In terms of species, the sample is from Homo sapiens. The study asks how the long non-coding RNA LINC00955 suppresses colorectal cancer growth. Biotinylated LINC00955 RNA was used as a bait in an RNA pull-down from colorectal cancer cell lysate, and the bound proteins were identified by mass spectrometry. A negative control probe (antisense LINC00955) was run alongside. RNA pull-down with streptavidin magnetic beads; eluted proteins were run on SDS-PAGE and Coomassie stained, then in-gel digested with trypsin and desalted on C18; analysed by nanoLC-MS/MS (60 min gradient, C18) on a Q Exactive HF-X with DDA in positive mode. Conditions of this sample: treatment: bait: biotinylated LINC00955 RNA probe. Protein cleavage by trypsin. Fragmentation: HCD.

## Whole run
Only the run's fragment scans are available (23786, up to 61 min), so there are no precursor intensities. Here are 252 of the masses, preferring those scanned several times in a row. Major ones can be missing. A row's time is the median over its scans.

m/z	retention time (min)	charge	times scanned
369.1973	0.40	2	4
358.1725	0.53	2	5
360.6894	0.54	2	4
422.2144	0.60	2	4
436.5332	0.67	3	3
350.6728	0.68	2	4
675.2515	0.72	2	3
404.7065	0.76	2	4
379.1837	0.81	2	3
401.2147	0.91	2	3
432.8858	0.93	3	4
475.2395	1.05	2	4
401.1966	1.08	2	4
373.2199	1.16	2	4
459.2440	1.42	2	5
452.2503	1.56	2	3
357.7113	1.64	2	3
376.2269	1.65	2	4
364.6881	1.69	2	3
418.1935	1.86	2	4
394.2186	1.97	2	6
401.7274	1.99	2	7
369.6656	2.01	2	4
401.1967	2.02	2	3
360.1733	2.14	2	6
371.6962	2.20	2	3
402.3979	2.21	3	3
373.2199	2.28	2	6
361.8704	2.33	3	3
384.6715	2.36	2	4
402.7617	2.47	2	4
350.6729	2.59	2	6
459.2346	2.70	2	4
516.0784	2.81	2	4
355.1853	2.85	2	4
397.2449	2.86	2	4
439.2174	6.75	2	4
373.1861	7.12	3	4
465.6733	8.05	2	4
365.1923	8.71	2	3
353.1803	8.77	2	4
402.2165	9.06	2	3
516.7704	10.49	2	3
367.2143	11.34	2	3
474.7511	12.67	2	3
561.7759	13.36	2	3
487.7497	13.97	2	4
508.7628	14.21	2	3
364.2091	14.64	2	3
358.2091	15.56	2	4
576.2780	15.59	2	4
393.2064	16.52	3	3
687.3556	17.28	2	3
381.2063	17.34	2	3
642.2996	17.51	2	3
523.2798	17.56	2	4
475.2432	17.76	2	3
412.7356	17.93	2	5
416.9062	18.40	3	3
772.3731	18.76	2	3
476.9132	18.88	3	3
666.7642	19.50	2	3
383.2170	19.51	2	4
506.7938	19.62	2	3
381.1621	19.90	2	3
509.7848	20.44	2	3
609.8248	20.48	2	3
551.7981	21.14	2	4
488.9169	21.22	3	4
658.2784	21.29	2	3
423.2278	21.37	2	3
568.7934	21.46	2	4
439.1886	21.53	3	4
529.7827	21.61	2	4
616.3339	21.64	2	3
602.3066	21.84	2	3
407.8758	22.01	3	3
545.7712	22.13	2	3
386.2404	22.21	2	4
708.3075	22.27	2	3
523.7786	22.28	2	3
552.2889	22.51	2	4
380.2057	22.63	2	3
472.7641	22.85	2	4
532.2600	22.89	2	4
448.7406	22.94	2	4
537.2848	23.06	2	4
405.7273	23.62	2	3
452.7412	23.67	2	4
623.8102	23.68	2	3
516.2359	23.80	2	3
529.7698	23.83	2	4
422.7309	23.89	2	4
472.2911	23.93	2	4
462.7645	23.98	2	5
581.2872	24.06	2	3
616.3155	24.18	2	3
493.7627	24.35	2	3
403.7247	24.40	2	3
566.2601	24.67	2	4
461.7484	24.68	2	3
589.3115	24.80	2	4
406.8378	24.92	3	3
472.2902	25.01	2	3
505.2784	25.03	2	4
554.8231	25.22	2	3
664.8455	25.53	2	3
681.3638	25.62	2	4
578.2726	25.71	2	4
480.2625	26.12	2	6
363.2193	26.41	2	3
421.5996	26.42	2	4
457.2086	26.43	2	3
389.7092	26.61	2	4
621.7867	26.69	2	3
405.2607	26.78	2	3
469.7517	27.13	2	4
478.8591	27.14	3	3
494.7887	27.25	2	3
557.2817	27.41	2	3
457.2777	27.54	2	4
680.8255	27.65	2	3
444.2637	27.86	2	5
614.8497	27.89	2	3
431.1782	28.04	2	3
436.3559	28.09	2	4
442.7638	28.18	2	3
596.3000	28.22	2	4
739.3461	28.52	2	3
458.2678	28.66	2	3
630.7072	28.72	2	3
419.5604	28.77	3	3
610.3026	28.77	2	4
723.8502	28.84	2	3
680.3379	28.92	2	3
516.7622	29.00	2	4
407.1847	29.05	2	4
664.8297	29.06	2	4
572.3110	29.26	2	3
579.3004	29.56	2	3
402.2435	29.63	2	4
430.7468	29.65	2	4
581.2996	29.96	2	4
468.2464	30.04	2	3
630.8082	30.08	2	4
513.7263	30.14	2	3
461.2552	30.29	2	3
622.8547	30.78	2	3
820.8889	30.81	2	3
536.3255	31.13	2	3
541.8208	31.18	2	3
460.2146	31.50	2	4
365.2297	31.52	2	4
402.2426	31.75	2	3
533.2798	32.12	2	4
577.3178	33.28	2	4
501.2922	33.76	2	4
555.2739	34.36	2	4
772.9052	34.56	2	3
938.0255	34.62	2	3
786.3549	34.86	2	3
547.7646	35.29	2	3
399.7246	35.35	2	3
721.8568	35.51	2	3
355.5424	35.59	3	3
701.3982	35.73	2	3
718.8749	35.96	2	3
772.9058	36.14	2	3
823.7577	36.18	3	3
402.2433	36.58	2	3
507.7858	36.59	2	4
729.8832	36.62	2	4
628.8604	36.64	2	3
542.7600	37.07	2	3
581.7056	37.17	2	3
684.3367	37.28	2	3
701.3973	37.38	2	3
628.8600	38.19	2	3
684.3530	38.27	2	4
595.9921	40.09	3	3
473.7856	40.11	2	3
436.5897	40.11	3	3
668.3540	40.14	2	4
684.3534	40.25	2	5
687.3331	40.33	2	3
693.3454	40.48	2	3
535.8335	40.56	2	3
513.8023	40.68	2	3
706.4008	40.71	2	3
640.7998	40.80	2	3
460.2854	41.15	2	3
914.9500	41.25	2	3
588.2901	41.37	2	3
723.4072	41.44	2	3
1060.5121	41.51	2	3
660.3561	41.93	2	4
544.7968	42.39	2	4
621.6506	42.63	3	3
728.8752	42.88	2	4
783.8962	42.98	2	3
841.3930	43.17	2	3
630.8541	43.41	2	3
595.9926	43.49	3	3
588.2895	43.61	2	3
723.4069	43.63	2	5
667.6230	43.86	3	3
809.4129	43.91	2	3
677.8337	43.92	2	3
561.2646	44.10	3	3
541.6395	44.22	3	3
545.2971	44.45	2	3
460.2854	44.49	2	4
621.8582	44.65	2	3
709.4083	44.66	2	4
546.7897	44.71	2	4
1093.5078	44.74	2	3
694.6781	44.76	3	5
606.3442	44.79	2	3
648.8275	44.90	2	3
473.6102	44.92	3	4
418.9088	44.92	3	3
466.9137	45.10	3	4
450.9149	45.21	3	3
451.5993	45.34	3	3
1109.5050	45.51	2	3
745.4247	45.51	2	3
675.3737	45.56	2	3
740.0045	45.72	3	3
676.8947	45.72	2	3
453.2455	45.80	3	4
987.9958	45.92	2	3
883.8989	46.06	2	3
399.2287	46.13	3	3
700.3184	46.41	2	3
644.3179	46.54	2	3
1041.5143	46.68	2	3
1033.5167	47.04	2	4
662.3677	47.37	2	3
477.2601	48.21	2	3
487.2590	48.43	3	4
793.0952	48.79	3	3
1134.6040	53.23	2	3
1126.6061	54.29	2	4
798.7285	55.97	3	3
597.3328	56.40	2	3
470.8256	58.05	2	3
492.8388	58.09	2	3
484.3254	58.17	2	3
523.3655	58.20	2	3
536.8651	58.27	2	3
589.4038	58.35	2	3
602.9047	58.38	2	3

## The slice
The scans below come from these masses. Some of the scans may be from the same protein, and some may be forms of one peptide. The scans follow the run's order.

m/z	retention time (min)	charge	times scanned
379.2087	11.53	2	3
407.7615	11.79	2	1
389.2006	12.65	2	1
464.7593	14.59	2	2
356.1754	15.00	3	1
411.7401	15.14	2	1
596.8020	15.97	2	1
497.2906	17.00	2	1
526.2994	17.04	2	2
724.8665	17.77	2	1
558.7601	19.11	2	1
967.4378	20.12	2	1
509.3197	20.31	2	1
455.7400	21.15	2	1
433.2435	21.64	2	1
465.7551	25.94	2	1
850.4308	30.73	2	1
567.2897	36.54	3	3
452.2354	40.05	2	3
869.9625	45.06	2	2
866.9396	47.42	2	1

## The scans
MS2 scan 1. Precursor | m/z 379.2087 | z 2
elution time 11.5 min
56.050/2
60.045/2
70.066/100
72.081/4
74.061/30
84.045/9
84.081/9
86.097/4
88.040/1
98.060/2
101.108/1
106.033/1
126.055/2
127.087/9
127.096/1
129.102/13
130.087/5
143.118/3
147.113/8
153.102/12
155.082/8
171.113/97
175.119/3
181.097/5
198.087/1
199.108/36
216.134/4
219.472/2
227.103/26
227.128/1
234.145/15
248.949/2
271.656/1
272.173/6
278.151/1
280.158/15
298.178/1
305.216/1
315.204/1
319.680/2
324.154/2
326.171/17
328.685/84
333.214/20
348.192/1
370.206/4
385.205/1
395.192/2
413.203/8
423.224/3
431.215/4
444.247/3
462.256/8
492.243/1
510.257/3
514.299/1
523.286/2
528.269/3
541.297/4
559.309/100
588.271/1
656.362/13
Proposed peptide: TPPEVSK 99%
Fragment annotation:
70.066 → immonium P
559.309 → y5
171.113 → a2
328.685 → y6++
199.108 → b2
74.061 → a1
227.103 → PE internal
333.214 → y3
326.171 → PEV internal
234.145 → y2
280.158 → y5++
129.102 → y1-H2O
656.362 → y6
84.045 → immonium E-H2O
84.081 → immonium K-NH3
147.113 → y1
462.256 → y4
413.203 → PEVS internal
130.087 → y1-NH3
181.097 → b2-H2O
72.081 → immonium V
370.206 → parent-H2O++
541.297 → y5-H2O
216.134 → y2-H2O
423.224 → PPEV internal
510.257 → PPEVS internal
444.247 → y4-H2O
319.680 → y6-H2O++
60.045 → immonium S
324.154 → PPE internal
315.204 → y3-H2O
278.151 → b3-H2O
101.108 → immonium K

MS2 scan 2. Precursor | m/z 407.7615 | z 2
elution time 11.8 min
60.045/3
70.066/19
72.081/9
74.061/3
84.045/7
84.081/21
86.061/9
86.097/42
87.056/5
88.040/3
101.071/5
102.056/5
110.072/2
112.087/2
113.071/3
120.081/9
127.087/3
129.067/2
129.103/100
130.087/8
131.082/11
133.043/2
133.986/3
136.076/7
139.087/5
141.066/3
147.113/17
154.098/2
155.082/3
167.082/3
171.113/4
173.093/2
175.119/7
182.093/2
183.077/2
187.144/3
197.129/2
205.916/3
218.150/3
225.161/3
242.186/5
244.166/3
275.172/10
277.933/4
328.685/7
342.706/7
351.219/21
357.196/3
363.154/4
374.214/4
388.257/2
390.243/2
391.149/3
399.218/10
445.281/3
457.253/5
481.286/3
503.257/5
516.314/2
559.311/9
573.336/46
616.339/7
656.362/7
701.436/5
Proposed peptide: LKGAGLGAK 99%
Fragment annotation:
129.103 → y1-H2O
573.336 → y7
86.097 → immonium L/I
84.081 → immonium K-NH3
351.219 → y8++
147.113 → y1
275.172 → y3
130.087 → y1-NH3
342.706 → y8-NH3++
242.186 → b2
701.436 → y8
218.150 → y2
445.281 → y5
225.161 → b2-NH3
516.314 → y6
388.257 → y4

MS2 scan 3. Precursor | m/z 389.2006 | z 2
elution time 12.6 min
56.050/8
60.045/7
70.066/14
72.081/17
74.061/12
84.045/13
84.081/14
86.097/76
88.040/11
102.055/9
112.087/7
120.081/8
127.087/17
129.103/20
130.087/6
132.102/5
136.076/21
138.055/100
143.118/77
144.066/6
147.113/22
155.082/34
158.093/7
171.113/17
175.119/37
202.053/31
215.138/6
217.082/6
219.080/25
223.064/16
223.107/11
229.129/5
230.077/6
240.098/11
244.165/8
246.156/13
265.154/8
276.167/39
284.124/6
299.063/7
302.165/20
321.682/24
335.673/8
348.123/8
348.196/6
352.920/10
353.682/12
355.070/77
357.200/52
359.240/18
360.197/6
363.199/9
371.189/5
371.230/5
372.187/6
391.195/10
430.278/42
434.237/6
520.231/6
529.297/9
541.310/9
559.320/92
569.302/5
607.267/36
Proposed peptide: AM[+15.9949]EALAR 99%
Fragment annotation:
559.320 → y5
86.097 → immonium L/I
357.200 → parent-CH4SO++
430.278 → y4
175.119 → y1
155.082 → b2-CH4SO
219.080 → b2
321.682 → y6-CH4SO++
359.240 → y3
246.156 → y2
84.045 → immonium E-H2O
353.682 → y6++
541.310 → y5-H2O
102.055 → immonium E
348.123 → b3
158.093 → y1-NH3
112.087 → immonium R-NH3
284.124 → b3-CH4SO
229.129 → y2-NH3

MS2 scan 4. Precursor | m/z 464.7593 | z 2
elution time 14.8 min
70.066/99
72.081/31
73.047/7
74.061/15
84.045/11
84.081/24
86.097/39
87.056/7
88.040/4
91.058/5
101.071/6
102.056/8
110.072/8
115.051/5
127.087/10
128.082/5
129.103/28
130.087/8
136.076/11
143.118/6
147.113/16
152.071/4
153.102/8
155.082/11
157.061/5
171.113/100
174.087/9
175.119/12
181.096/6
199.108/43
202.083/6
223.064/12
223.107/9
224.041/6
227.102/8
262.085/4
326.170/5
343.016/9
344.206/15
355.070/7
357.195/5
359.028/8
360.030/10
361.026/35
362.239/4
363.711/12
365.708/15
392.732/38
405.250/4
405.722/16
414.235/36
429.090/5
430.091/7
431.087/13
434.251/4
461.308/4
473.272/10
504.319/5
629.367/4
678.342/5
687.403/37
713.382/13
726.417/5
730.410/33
Compared with scan 1, the neutral mass is about 171.10 Da heavier. Shared peaks include scan 1's b2 and y1. Moved by the same mass, divided by the ion's charge: that scan's y2 to 405.250 (y3 here), y3 to 504.319 (y4 here), y5 to 730.410 (y6 here), y5++ to 365.708 (y6++ here), y6++ to 414.235 (y7++ here).
Proposed peptide: TPPEVSK[+43.0058]K 85%; else other 15%
Fragment annotation:
171.113 → a2
70.066 → immonium P
199.108 → b2
414.235 → y7++
730.410 → y6
72.081 → immonium V
129.103 → y1-H2O
84.081 → immonium K-NH3
147.113 → y1
405.722 → y7-NH3++
74.061 → a1
365.708 → y6++
713.382 → y6-NH3
84.045 → immonium E-H2O
102.056 → immonium E
130.087 → y1-NH3
227.102 → PE internal
181.096 → b2-H2O
326.170 → PEV internal
504.319 → y4
357.195 → y6-NH3++
405.250 → y3

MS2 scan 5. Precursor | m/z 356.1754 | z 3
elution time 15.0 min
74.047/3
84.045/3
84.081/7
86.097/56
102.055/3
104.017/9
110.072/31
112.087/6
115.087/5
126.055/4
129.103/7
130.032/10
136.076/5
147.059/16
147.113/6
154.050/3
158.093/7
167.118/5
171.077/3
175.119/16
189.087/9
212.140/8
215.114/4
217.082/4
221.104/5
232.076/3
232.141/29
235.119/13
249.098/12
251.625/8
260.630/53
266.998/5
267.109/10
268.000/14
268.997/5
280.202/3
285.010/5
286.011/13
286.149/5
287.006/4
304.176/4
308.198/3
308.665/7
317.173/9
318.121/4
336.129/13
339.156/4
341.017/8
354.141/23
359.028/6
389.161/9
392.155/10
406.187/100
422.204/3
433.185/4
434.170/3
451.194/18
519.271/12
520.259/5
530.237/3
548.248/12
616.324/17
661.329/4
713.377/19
Proposed peptide: SEHPPLC[+71.0371]GR 90%
Fragment annotation:
406.187 → y3
86.097 → immonium L/I
110.072 → immonium H
232.141 → y2
354.141 → b3
713.377 → y6
451.194 → b4
616.324 → y5
175.119 → y1
235.119 → HP internal
336.129 → b3-H2O
249.098 → EH-H2O internal
548.248 → b5
519.271 → y4
267.109 → EH internal
389.161 → y3-NH3
189.087 → a2
251.625 → y4-NH3++
158.093 → y1-NH3
308.665 → y5++
112.087 → immonium R-NH3
217.082 → b2
661.329 → b6
215.114 → y2-NH3
433.185 → b4-H2O
102.055 → immonium E
530.237 → b5-H2O
84.045 → immonium E-H2O
232.076 → C[+71.0371]G internal
308.198 → PPL internal

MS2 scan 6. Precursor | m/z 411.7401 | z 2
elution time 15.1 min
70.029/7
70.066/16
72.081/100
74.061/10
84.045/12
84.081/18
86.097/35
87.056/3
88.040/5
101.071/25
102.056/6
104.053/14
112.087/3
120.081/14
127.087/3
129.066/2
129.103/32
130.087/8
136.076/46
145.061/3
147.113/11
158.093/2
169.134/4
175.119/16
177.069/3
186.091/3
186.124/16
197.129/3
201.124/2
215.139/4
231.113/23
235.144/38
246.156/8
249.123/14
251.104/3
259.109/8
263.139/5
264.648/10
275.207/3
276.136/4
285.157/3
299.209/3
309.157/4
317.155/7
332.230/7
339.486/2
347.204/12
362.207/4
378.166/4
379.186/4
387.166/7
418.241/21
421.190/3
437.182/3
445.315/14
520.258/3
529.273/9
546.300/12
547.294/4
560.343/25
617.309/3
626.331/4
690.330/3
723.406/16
Proposed peptide: VYDLGKK 99%
Fragment annotation:
72.081 → immonium V
136.076 → immonium Y
235.144 → a2
86.097 → immonium L/I
129.103 → y1-H2O
560.343 → y5
84.081 → immonium K-NH3
723.406 → y6
186.124 → GK internal
445.315 → y4
147.113 → y1
130.087 → y1-NH3
332.230 → y3
88.040 → immonium D
263.139 → b2
378.166 → b3
362.207 → y6++
275.207 → y2
299.209 → LGK internal

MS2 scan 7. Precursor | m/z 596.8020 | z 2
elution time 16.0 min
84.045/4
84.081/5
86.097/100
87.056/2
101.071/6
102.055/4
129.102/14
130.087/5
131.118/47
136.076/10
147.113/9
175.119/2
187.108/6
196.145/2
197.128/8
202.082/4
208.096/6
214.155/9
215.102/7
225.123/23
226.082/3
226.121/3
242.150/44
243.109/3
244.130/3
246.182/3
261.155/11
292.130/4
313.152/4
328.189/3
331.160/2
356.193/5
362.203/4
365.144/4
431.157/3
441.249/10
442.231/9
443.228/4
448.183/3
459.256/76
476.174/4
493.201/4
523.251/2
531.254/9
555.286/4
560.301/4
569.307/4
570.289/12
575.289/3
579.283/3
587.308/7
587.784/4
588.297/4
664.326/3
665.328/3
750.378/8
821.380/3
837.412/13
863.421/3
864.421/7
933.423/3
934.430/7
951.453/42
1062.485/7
Proposed peptide: LQNSYQPTNK 99%
Fragment annotation:
86.097 → immonium L/I
459.256 → y4
242.150 → b2
951.453 → y8
225.123 → b2-NH3
129.102 → y1-H2O
837.412 → y7
570.289 → y5-NH3
261.155 → y2
136.076 → immonium Y
441.249 → y4-H2O
214.155 → a2
531.254 → y9-H2O++
442.231 → y4-NH3
147.113 → y1
750.378 → y6
934.430 → y8-NH3
1062.485 → y9-NH3
101.071 → immonium Q
356.193 → b3
130.087 → y1-NH3
84.081 → immonium K-NH3
365.144 → NSY internal
569.307 → y5-H2O
493.201 → QNSY internal
362.203 → y3
84.045 → immonium Q-NH3
292.130 → YQ internal
313.152 → PTN internal
202.082 → NS internal
443.228 → b4
243.109 → QN internal
244.130 → y2-NH3
87.056 → immonium N

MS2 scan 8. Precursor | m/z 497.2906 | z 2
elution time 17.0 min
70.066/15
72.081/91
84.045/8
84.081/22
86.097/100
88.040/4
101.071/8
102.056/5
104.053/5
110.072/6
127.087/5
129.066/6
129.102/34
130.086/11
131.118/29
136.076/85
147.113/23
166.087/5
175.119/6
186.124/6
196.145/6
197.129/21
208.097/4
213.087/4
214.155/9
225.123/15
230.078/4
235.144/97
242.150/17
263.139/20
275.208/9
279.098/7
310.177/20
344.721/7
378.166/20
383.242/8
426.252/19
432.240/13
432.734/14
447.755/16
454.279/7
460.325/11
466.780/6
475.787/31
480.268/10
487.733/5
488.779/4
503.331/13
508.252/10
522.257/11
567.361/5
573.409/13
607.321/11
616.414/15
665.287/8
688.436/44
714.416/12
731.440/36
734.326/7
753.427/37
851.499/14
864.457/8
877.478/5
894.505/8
Relative to scan 6, the neutral mass is about 171.10 Da heavier. Shared peaks include that scan's b2, b3, y1 and y2. Moved by the same mass, divided by the ion's charge: scan 6's y3 to 503.331 (y4 here), y4 to 616.414 (y5 here), y5 to 731.440 (y6 here), y6 to 894.505 (y7 here), y6++ to 447.755 (y7++ here).
Proposed peptide: VYDLGK[+43.0058]KK 85%; else other 15%
Fragment annotation:
86.097 → immonium L/I
235.144 → a2
72.081 → immonium V
136.076 → immonium Y
731.440 → y6
129.102 → y1-H2O
147.113 → y1
84.081 → immonium K-NH3
378.166 → b3
263.139 → b2
447.755 → y7++
616.414 → y5
503.331 → y4
714.416 → y6-NH3
130.086 → y1-NH3
275.208 → y2
894.505 → y7
279.098 → YD internal
877.478 → y7-NH3
488.779 → parent-NH3++
88.040 → immonium D

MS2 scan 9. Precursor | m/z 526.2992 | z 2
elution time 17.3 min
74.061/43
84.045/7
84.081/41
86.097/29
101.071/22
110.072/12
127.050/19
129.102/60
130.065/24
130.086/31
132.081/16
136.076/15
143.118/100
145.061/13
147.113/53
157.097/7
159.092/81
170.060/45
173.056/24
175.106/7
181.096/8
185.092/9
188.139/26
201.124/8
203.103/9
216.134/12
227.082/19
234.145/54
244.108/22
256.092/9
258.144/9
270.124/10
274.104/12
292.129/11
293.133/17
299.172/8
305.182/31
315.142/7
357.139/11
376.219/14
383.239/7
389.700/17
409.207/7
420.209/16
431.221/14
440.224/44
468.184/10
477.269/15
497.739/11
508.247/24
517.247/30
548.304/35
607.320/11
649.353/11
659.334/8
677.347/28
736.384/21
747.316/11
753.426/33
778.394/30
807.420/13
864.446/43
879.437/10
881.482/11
Proposed peptide: unknown

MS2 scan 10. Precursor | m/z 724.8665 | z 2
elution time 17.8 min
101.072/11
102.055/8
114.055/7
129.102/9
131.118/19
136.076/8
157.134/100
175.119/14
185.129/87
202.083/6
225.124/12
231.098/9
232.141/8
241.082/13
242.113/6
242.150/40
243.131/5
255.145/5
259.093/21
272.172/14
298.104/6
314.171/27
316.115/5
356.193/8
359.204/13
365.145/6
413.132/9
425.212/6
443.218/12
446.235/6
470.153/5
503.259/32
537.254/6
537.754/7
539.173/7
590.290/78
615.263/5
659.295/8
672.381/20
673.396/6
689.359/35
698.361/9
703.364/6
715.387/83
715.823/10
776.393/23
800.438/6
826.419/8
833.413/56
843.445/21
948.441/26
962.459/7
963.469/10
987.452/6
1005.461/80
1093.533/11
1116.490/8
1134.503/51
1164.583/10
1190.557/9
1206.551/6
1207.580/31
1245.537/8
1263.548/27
Relative to scan 7, this peptide measures about 256.13 Da heavier. The peaks in common include scan 7's b2 and b3. Shifted by that mass: that scan's y4 to 715.387 (y6 here), y7 to 1093.533 (y9 here), y8 to 1207.580 (y10 here).
Proposed peptide: LQNSYQPTNK[+43.0058]GR 90%
Fragment annotation:
715.387 → y6
242.150 → b2
1207.580 → y10
843.445 → y7
175.119 → y1
225.124 → b2-NH3
101.072 → immonium Q
1093.533 → y9
1190.557 → y10-NH3
698.361 → y6-NH3
136.076 → immonium Y
356.193 → b3
826.419 → y7-NH3
232.141 → y2
365.145 → NSY internal
425.212 → b4-H2O

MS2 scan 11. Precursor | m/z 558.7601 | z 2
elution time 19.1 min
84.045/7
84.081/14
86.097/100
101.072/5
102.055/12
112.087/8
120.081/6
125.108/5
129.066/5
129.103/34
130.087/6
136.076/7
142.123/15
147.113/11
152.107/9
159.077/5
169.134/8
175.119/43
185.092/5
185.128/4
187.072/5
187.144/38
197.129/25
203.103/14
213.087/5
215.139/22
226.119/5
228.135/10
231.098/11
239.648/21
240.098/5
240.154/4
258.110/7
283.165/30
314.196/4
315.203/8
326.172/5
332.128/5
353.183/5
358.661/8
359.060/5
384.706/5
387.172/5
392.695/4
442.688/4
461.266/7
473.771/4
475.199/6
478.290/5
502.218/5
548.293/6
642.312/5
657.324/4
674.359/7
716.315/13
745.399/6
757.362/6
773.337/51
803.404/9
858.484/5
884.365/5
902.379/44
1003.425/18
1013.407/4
Proposed peptide: LTEGC[+47.9847]SFRR 90%
Fragment annotation:
86.097 → immonium L/I
773.337 → y6
902.379 → y7
175.119 → y1
187.144 → a2
283.165 → y4++
197.129 → b2-H2O
215.139 → b2
1003.425 → y8
203.103 → TE-CO internal
716.315 → y5
102.055 → immonium E
231.098 → TE internal
112.087 → immonium R-NH3
358.661 → y5++
84.045 → immonium E-H2O
461.266 → y3-NH3
548.293 → y4-NH3
120.081 → immonium F
502.218 → y8++
387.172 → y6++
213.087 → TE-H2O internal
159.077 → EG-CO internal
884.365 → y7-H2O
187.072 → EG internal
326.172 → b3-H2O
478.290 → y3
314.196 → y2-NH3
442.688 → y7-H2O++

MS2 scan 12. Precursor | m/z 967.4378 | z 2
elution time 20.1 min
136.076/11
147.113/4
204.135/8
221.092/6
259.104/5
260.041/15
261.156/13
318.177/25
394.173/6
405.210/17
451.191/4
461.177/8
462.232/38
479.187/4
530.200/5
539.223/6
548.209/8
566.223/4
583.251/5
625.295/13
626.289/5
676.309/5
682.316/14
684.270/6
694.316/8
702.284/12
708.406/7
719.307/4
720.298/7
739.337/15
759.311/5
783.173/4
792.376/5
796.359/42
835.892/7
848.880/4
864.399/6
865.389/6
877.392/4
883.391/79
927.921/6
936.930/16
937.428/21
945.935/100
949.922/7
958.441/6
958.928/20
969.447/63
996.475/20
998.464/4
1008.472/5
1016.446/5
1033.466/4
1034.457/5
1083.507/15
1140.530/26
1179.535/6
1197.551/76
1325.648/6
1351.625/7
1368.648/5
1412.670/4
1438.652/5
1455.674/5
Proposed peptide: YGSGGGSK[+43.0058]GGSISGGGYGSGGGK 90%
Fragment annotation:
883.391 → y11
1197.551 → y15
796.359 → y10
462.232 → y6
1140.530 → y14
318.177 → y4
958.928 → parent-NH3++
996.475 → y12
405.210 → y5
1083.507 → y13
739.337 → y9
682.316 → y8
261.156 → y3
625.295 → y7
136.076 → immonium Y
461.177 → b6-H2O
548.209 → b7-H2O
204.135 → y2
1351.625 → y16-NH3
720.298 → b8-NH3
1179.535 → y15-H2O
221.092 → b2
1438.652 → y17-NH3
1455.674 → y17
1368.648 → y16
259.104 → GSGG internal
1034.457 → b12-NH3
147.113 → y1
719.307 → b8-H2O
877.392 → y22-NH3++
566.223 → b7
451.191 → a6
479.187 → b6
848.880 → y21-NH3++
1033.466 → b12-H2O

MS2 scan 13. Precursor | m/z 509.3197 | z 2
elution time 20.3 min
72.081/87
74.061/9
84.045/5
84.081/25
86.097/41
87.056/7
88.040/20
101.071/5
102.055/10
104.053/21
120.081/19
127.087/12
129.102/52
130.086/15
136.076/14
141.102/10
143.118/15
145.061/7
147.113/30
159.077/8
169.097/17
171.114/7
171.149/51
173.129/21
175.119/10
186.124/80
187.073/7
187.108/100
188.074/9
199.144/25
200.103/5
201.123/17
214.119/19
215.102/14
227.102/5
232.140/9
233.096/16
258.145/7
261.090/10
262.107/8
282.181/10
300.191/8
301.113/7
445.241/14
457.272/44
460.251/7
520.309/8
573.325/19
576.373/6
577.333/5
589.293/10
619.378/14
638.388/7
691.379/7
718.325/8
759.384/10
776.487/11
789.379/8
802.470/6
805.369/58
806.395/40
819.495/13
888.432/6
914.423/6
Proposed peptide: VVTVVTTK[+43.0058]K 75%; else other 25%
Fragment annotation:
72.081 → immonium V
129.102 → y1-H2O
171.149 → a2
147.113 → y1
84.081 → immonium K-NH3
199.144 → b2
130.086 → y1-NH3
619.378 → y5
819.495 → y7
282.181 → b3-H2O
74.061 → immonium T
300.191 → b3
520.309 → y4
802.470 → y7-NH3

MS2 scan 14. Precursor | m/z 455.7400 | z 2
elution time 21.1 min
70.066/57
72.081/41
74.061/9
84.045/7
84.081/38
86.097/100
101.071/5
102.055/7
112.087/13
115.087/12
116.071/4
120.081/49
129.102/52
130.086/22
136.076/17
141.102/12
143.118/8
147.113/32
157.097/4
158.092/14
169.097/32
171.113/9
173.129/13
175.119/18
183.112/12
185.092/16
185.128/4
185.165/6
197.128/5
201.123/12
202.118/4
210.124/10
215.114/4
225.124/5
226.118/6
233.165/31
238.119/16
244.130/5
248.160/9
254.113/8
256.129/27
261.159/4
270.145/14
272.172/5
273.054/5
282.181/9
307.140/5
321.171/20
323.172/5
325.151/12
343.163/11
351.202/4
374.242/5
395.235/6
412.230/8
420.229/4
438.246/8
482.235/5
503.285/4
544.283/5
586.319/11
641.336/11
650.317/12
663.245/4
Proposed peptide: FIM[+15.9949]EAGVK 99%
Fragment annotation:
86.097 → immonium L/I
129.102 → y1-H2O
120.081 → immonium F
72.081 → immonium V
84.081 → immonium K-NH3
147.113 → y1
233.165 → a2
130.086 → y1-NH3
650.317 → y6
586.319 → y6-CH4SO
84.045 → immonium E-H2O
102.055 → immonium E
374.242 → y4
503.285 → y5
261.159 → b2

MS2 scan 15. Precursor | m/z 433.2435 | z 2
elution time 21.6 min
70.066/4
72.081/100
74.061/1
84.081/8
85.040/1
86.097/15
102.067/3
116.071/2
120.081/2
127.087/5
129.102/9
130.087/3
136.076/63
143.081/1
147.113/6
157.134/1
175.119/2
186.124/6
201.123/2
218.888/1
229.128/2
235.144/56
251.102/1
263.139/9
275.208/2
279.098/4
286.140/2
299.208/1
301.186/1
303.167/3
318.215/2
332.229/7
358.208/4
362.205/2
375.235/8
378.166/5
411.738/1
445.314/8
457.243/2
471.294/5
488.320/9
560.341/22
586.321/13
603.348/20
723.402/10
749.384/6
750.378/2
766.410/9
Compared with scan 6, the neutral mass is about 43.01 Da heavier. Shared peaks include that scan's b2, b3 and y1. Moved by the same mass: scan 6's y2 to 318.215, y3 to 375.235, y4 to 488.320, y5 to 603.348, y6 to 766.410.
Proposed peptide: VYDLGK[+43.0058]K 90%
Fragment annotation:
72.081 → immonium V
136.076 → immonium Y
235.144 → a2
603.348 → y5
86.097 → immonium L/I
586.321 → y5-NH3
129.102 → y1-H2O
263.139 → b2
766.410 → y6
488.320 → y4
84.081 → immonium K-NH3
375.235 → y3
147.113 → y1
749.384 → y6-NH3
378.166 → b3
471.294 → y4-NH3
358.208 → y3-NH3
279.098 → YD internal
130.087 → y1-NH3
286.140 → DLG internal
318.215 → y2
229.128 → GK[+43.0058] internal
457.243 → DLGK[+43.0058] internal
251.102 → YD-CO internal
301.186 → y2-NH3

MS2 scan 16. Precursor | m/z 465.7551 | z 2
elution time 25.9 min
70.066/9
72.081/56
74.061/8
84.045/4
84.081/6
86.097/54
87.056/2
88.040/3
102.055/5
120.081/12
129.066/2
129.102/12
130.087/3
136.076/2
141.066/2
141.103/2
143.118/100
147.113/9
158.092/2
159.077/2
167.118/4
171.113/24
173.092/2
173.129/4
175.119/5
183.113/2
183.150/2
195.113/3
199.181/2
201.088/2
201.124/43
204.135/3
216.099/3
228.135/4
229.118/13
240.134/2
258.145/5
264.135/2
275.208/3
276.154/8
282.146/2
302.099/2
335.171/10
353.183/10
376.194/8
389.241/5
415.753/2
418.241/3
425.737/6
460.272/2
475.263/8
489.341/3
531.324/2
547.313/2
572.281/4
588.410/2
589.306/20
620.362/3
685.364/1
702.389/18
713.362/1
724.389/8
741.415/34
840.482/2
Proposed peptide: DIINVSNR 99%
Fragment annotation:
72.081 → immonium V
86.097 → immonium L/I
201.124 → a2
589.306 → y5
702.389 → y6
229.118 → b2
376.194 → y3
475.263 → y4
175.119 → y1
228.135 → IN internal
572.281 → y5-NH3
88.040 → a1
87.056 → immonium N
158.092 → y1-NH3
685.364 → y6-NH3

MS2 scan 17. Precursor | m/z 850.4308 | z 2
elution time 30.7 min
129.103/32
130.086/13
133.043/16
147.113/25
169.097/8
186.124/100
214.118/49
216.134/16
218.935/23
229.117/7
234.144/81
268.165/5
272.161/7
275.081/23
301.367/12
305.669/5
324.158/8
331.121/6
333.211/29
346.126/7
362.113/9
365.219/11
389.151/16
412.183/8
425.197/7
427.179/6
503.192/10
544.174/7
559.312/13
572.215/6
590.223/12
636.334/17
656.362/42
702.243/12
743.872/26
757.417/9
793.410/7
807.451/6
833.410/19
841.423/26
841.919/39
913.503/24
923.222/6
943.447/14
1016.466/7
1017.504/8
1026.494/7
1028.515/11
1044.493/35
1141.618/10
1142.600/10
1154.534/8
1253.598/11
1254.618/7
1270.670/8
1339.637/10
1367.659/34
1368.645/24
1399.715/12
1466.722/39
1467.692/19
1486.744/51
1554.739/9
Relative to scan 1, this peptide measures about 942.44 Da heavier. The peaks in common include scan 1's y1, y2, y3, y5 and y6.
Proposed peptide: NVSEELDRTPPEVSK 99%
Fragment annotation:
186.124 → a2
234.144 → y2
1486.744 → y13
214.118 → b2
656.362 → y6
841.919 → parent-NH3++
1466.722 → b13
1044.493 → b9
1367.659 → b12
129.103 → y1-H2O
333.211 → y3
841.423 → parent-H2O++
743.872 → y13++
147.113 → y1
913.503 → y8
216.134 → y2-H2O
943.447 → b8
130.086 → y1-NH3
559.312 → y5
1399.715 → y12
1141.618 → y10
757.417 → y7
324.158 → PPE internal
412.183 → b4-H2O
1270.670 → y11
793.410 → y14++
1026.494 → b9-H2O
229.117 → LD internal
346.126 → SEE internal

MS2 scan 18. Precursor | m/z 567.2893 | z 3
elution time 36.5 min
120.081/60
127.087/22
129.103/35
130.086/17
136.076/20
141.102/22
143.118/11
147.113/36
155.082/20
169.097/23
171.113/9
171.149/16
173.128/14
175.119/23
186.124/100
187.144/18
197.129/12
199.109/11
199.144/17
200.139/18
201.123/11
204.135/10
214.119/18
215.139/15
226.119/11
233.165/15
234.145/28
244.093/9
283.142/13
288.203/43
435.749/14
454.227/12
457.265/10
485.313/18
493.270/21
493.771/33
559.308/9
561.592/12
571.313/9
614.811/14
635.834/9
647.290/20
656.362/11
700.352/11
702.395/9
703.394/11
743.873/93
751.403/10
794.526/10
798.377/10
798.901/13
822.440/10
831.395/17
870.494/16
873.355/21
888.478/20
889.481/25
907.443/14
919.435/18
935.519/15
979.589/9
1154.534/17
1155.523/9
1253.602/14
The same neutral mass as scan 17, in a different charge state, but 6 min later. The peaks in common include that scan's b2, y1, y2, y5, y6 and y13++.
Proposed peptide: NVSEELDRTPPEVSK 99%
Fragment annotation:
186.124 → a2
743.873 → y13++
147.113 → y1
129.103 → y1-H2O
234.145 → y2
214.119 → b2
130.086 → y1-NH3
283.142 → b3-H2O
700.352 → y12++
656.362 → y6
635.834 → y11++
571.313 → y10++
559.308 → y5

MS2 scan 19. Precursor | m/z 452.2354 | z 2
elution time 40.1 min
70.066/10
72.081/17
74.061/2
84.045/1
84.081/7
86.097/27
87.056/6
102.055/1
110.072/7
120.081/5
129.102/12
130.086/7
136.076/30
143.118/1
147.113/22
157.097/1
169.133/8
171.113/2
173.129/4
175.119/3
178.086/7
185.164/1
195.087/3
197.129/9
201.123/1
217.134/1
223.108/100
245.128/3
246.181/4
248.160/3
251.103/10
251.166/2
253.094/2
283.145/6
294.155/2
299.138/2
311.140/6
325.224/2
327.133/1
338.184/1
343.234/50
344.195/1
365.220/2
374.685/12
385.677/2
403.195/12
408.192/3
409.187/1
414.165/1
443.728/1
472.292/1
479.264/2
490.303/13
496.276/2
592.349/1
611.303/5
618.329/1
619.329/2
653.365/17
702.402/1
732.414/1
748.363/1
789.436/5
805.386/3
Proposed peptide: SYYFPVK 99%
Fragment annotation:
223.108 → a2
343.234 → y3
136.076 → immonium Y
147.113 → y1
653.365 → y5
72.081 → immonium V
490.303 → y4
129.102 → y1-H2O
251.103 → b2
70.066 → immonium P
197.129 → PV internal
169.133 → PV-CO internal
130.086 → y1-NH3
84.081 → immonium K-NH3
283.145 → YF-CO internal
311.140 → YF internal
120.081 → immonium F
246.181 → y2
408.192 → YFP internal
245.128 → FP internal
299.138 → YY-CO internal
325.224 → y3-H2O
217.134 → FP-CO internal
472.292 → y4-H2O
344.195 → FPV internal
414.165 → b3
327.133 → YY internal

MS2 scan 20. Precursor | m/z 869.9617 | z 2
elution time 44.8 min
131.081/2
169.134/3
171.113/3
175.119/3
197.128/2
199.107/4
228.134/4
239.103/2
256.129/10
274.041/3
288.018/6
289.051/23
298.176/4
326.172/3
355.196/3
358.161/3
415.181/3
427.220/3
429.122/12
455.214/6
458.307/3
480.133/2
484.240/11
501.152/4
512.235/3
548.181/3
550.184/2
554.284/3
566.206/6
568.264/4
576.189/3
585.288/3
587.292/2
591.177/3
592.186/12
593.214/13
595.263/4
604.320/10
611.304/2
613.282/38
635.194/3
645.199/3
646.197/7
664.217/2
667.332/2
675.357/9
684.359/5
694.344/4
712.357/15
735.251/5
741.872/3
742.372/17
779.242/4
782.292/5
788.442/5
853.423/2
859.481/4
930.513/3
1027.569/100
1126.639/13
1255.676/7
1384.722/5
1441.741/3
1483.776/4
Proposed peptide: [+57.0215]-TPVEEVPAAIAPFQGR 70%; else other 30%
Fragment annotation:
1027.569 → y10
613.282 → b5
712.357 → b6
1126.639 → y11
484.240 → b4
256.129 → b2
604.320 → y5
675.357 → y6
1255.676 → y12
455.214 → PVEE internal
1384.722 → y13
684.359 → a6
788.442 → y7
694.344 → b6-H2O
859.481 → y8
228.134 → a2
930.513 → y9
175.119 → y1
355.196 → b3
326.172 → PVE internal
585.288 → a5
169.134 → PV-CO internal
554.284 → PVEEV internal
358.161 → VEE internal
587.292 → y5-NH3
197.128 → PV internal
131.081 → a1

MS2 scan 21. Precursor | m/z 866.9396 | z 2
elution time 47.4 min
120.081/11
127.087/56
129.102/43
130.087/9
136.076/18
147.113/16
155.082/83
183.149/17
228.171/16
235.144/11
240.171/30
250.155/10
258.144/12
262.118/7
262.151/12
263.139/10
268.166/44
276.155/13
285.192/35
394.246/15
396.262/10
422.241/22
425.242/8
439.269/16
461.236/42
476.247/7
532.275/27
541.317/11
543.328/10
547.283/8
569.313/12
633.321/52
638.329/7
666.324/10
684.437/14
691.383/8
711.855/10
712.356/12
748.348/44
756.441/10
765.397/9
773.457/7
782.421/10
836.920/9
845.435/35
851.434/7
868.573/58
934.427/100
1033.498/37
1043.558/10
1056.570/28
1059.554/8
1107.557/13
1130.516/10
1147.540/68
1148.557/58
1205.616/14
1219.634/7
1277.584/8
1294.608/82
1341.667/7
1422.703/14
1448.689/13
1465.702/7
Proposed peptide: GPIK[+43.0058]FNVWDTAGQEK 90%
Fragment annotation:
934.427 → y8
155.082 → b2
1294.608 → y11
1147.540 → y10
127.087 → a2
633.321 → y6
748.348 → y7
268.166 → b3
129.102 → y1-H2O
461.236 → y4
1033.498 → y9
285.192 → IK[+43.0058] internal
240.171 → a3
532.275 → y5
422.241 → b4-NH3
147.113 → y1
439.269 → b4
1448.689 → y12-NH3
276.155 → y2
258.144 → y2-H2O
569.313 → b5-NH3
120.081 → immonium F
1130.516 → y10-NH3
250.155 → b3-H2O
782.421 → b7-NH3
130.087 → y1-NH3
1277.584 → y11-NH3
262.118 → FN internal
1465.702 → y12

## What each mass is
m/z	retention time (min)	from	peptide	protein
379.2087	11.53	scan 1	TPPEVSK	SF3B3
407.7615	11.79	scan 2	LKGAGLGAK	RBM5
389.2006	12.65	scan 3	AM[+15.9949]EALAR	DDX46
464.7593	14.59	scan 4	TPPEVSK[+43.0058]K	SF3B3
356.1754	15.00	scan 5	SEHPPLC[+71.0371]GR	SF3B3
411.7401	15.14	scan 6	VYDLGKK	SF3B3
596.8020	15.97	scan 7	LQNSYQPTNK	DDX46
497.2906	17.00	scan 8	VYDLGK[+43.0058]KK	SF3B3
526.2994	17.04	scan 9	no label	-
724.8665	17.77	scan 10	LQNSYQPTNK[+43.0058]GR	DDX46
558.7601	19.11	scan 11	LTEGC[+47.9847]SFRR	RPS27 (or a close relative)
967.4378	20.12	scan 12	YGSGGGSK[+43.0058]GGSISGGGYGSGGGK	KRT2 (or a close relative), a contaminant
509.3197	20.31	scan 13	VVTVVTTK[+43.0058]K (uncertain)	DDX46, if the peptide is right
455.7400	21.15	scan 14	FIM[+15.9949]EAGVK	CCNQ
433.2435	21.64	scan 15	VYDLGK[+43.0058]K	SF3B3
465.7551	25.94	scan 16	DIINVSNR	CCNQ
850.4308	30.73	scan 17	NVSEELDRTPPEVSK	SF3B3
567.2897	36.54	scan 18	NVSEELDRTPPEVSK	SF3B3
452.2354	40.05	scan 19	SYYFPVK	SF3B3
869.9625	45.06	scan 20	[+57.0215]-TPVEEVPAAIAPFQGR (uncertain)	SF3B3, if the peptide is right
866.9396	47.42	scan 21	GPIK[+43.0058]FNVWDTAGQEK	RAN

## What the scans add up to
- Scans 1, 4, 5, 6, 8, 15, 17, 18 and 19: 7 peptides of Splicing factor 3B subunit 3 (SF3B3, Q15393). These scans cover residues 969-976, 1150-1158, 1165-1171 and 1192-1207 of its 1217 residues. Scan 20 may belong here too.
- Scans 3, 7 and 10: 3 peptides of Probable ATP-dependent RNA helicase DDX46 (DDX46, Q7L014). These scans cover residues 566-572 and 1016-1027 of its 1031 residues. Scan 13 may belong here too.
- Scans 14 and 16: 2 peptides of Cyclin-Q (CCNQ, Q8N1B3). These scans cover residues 33-40 and 92-99 of its 248 residues.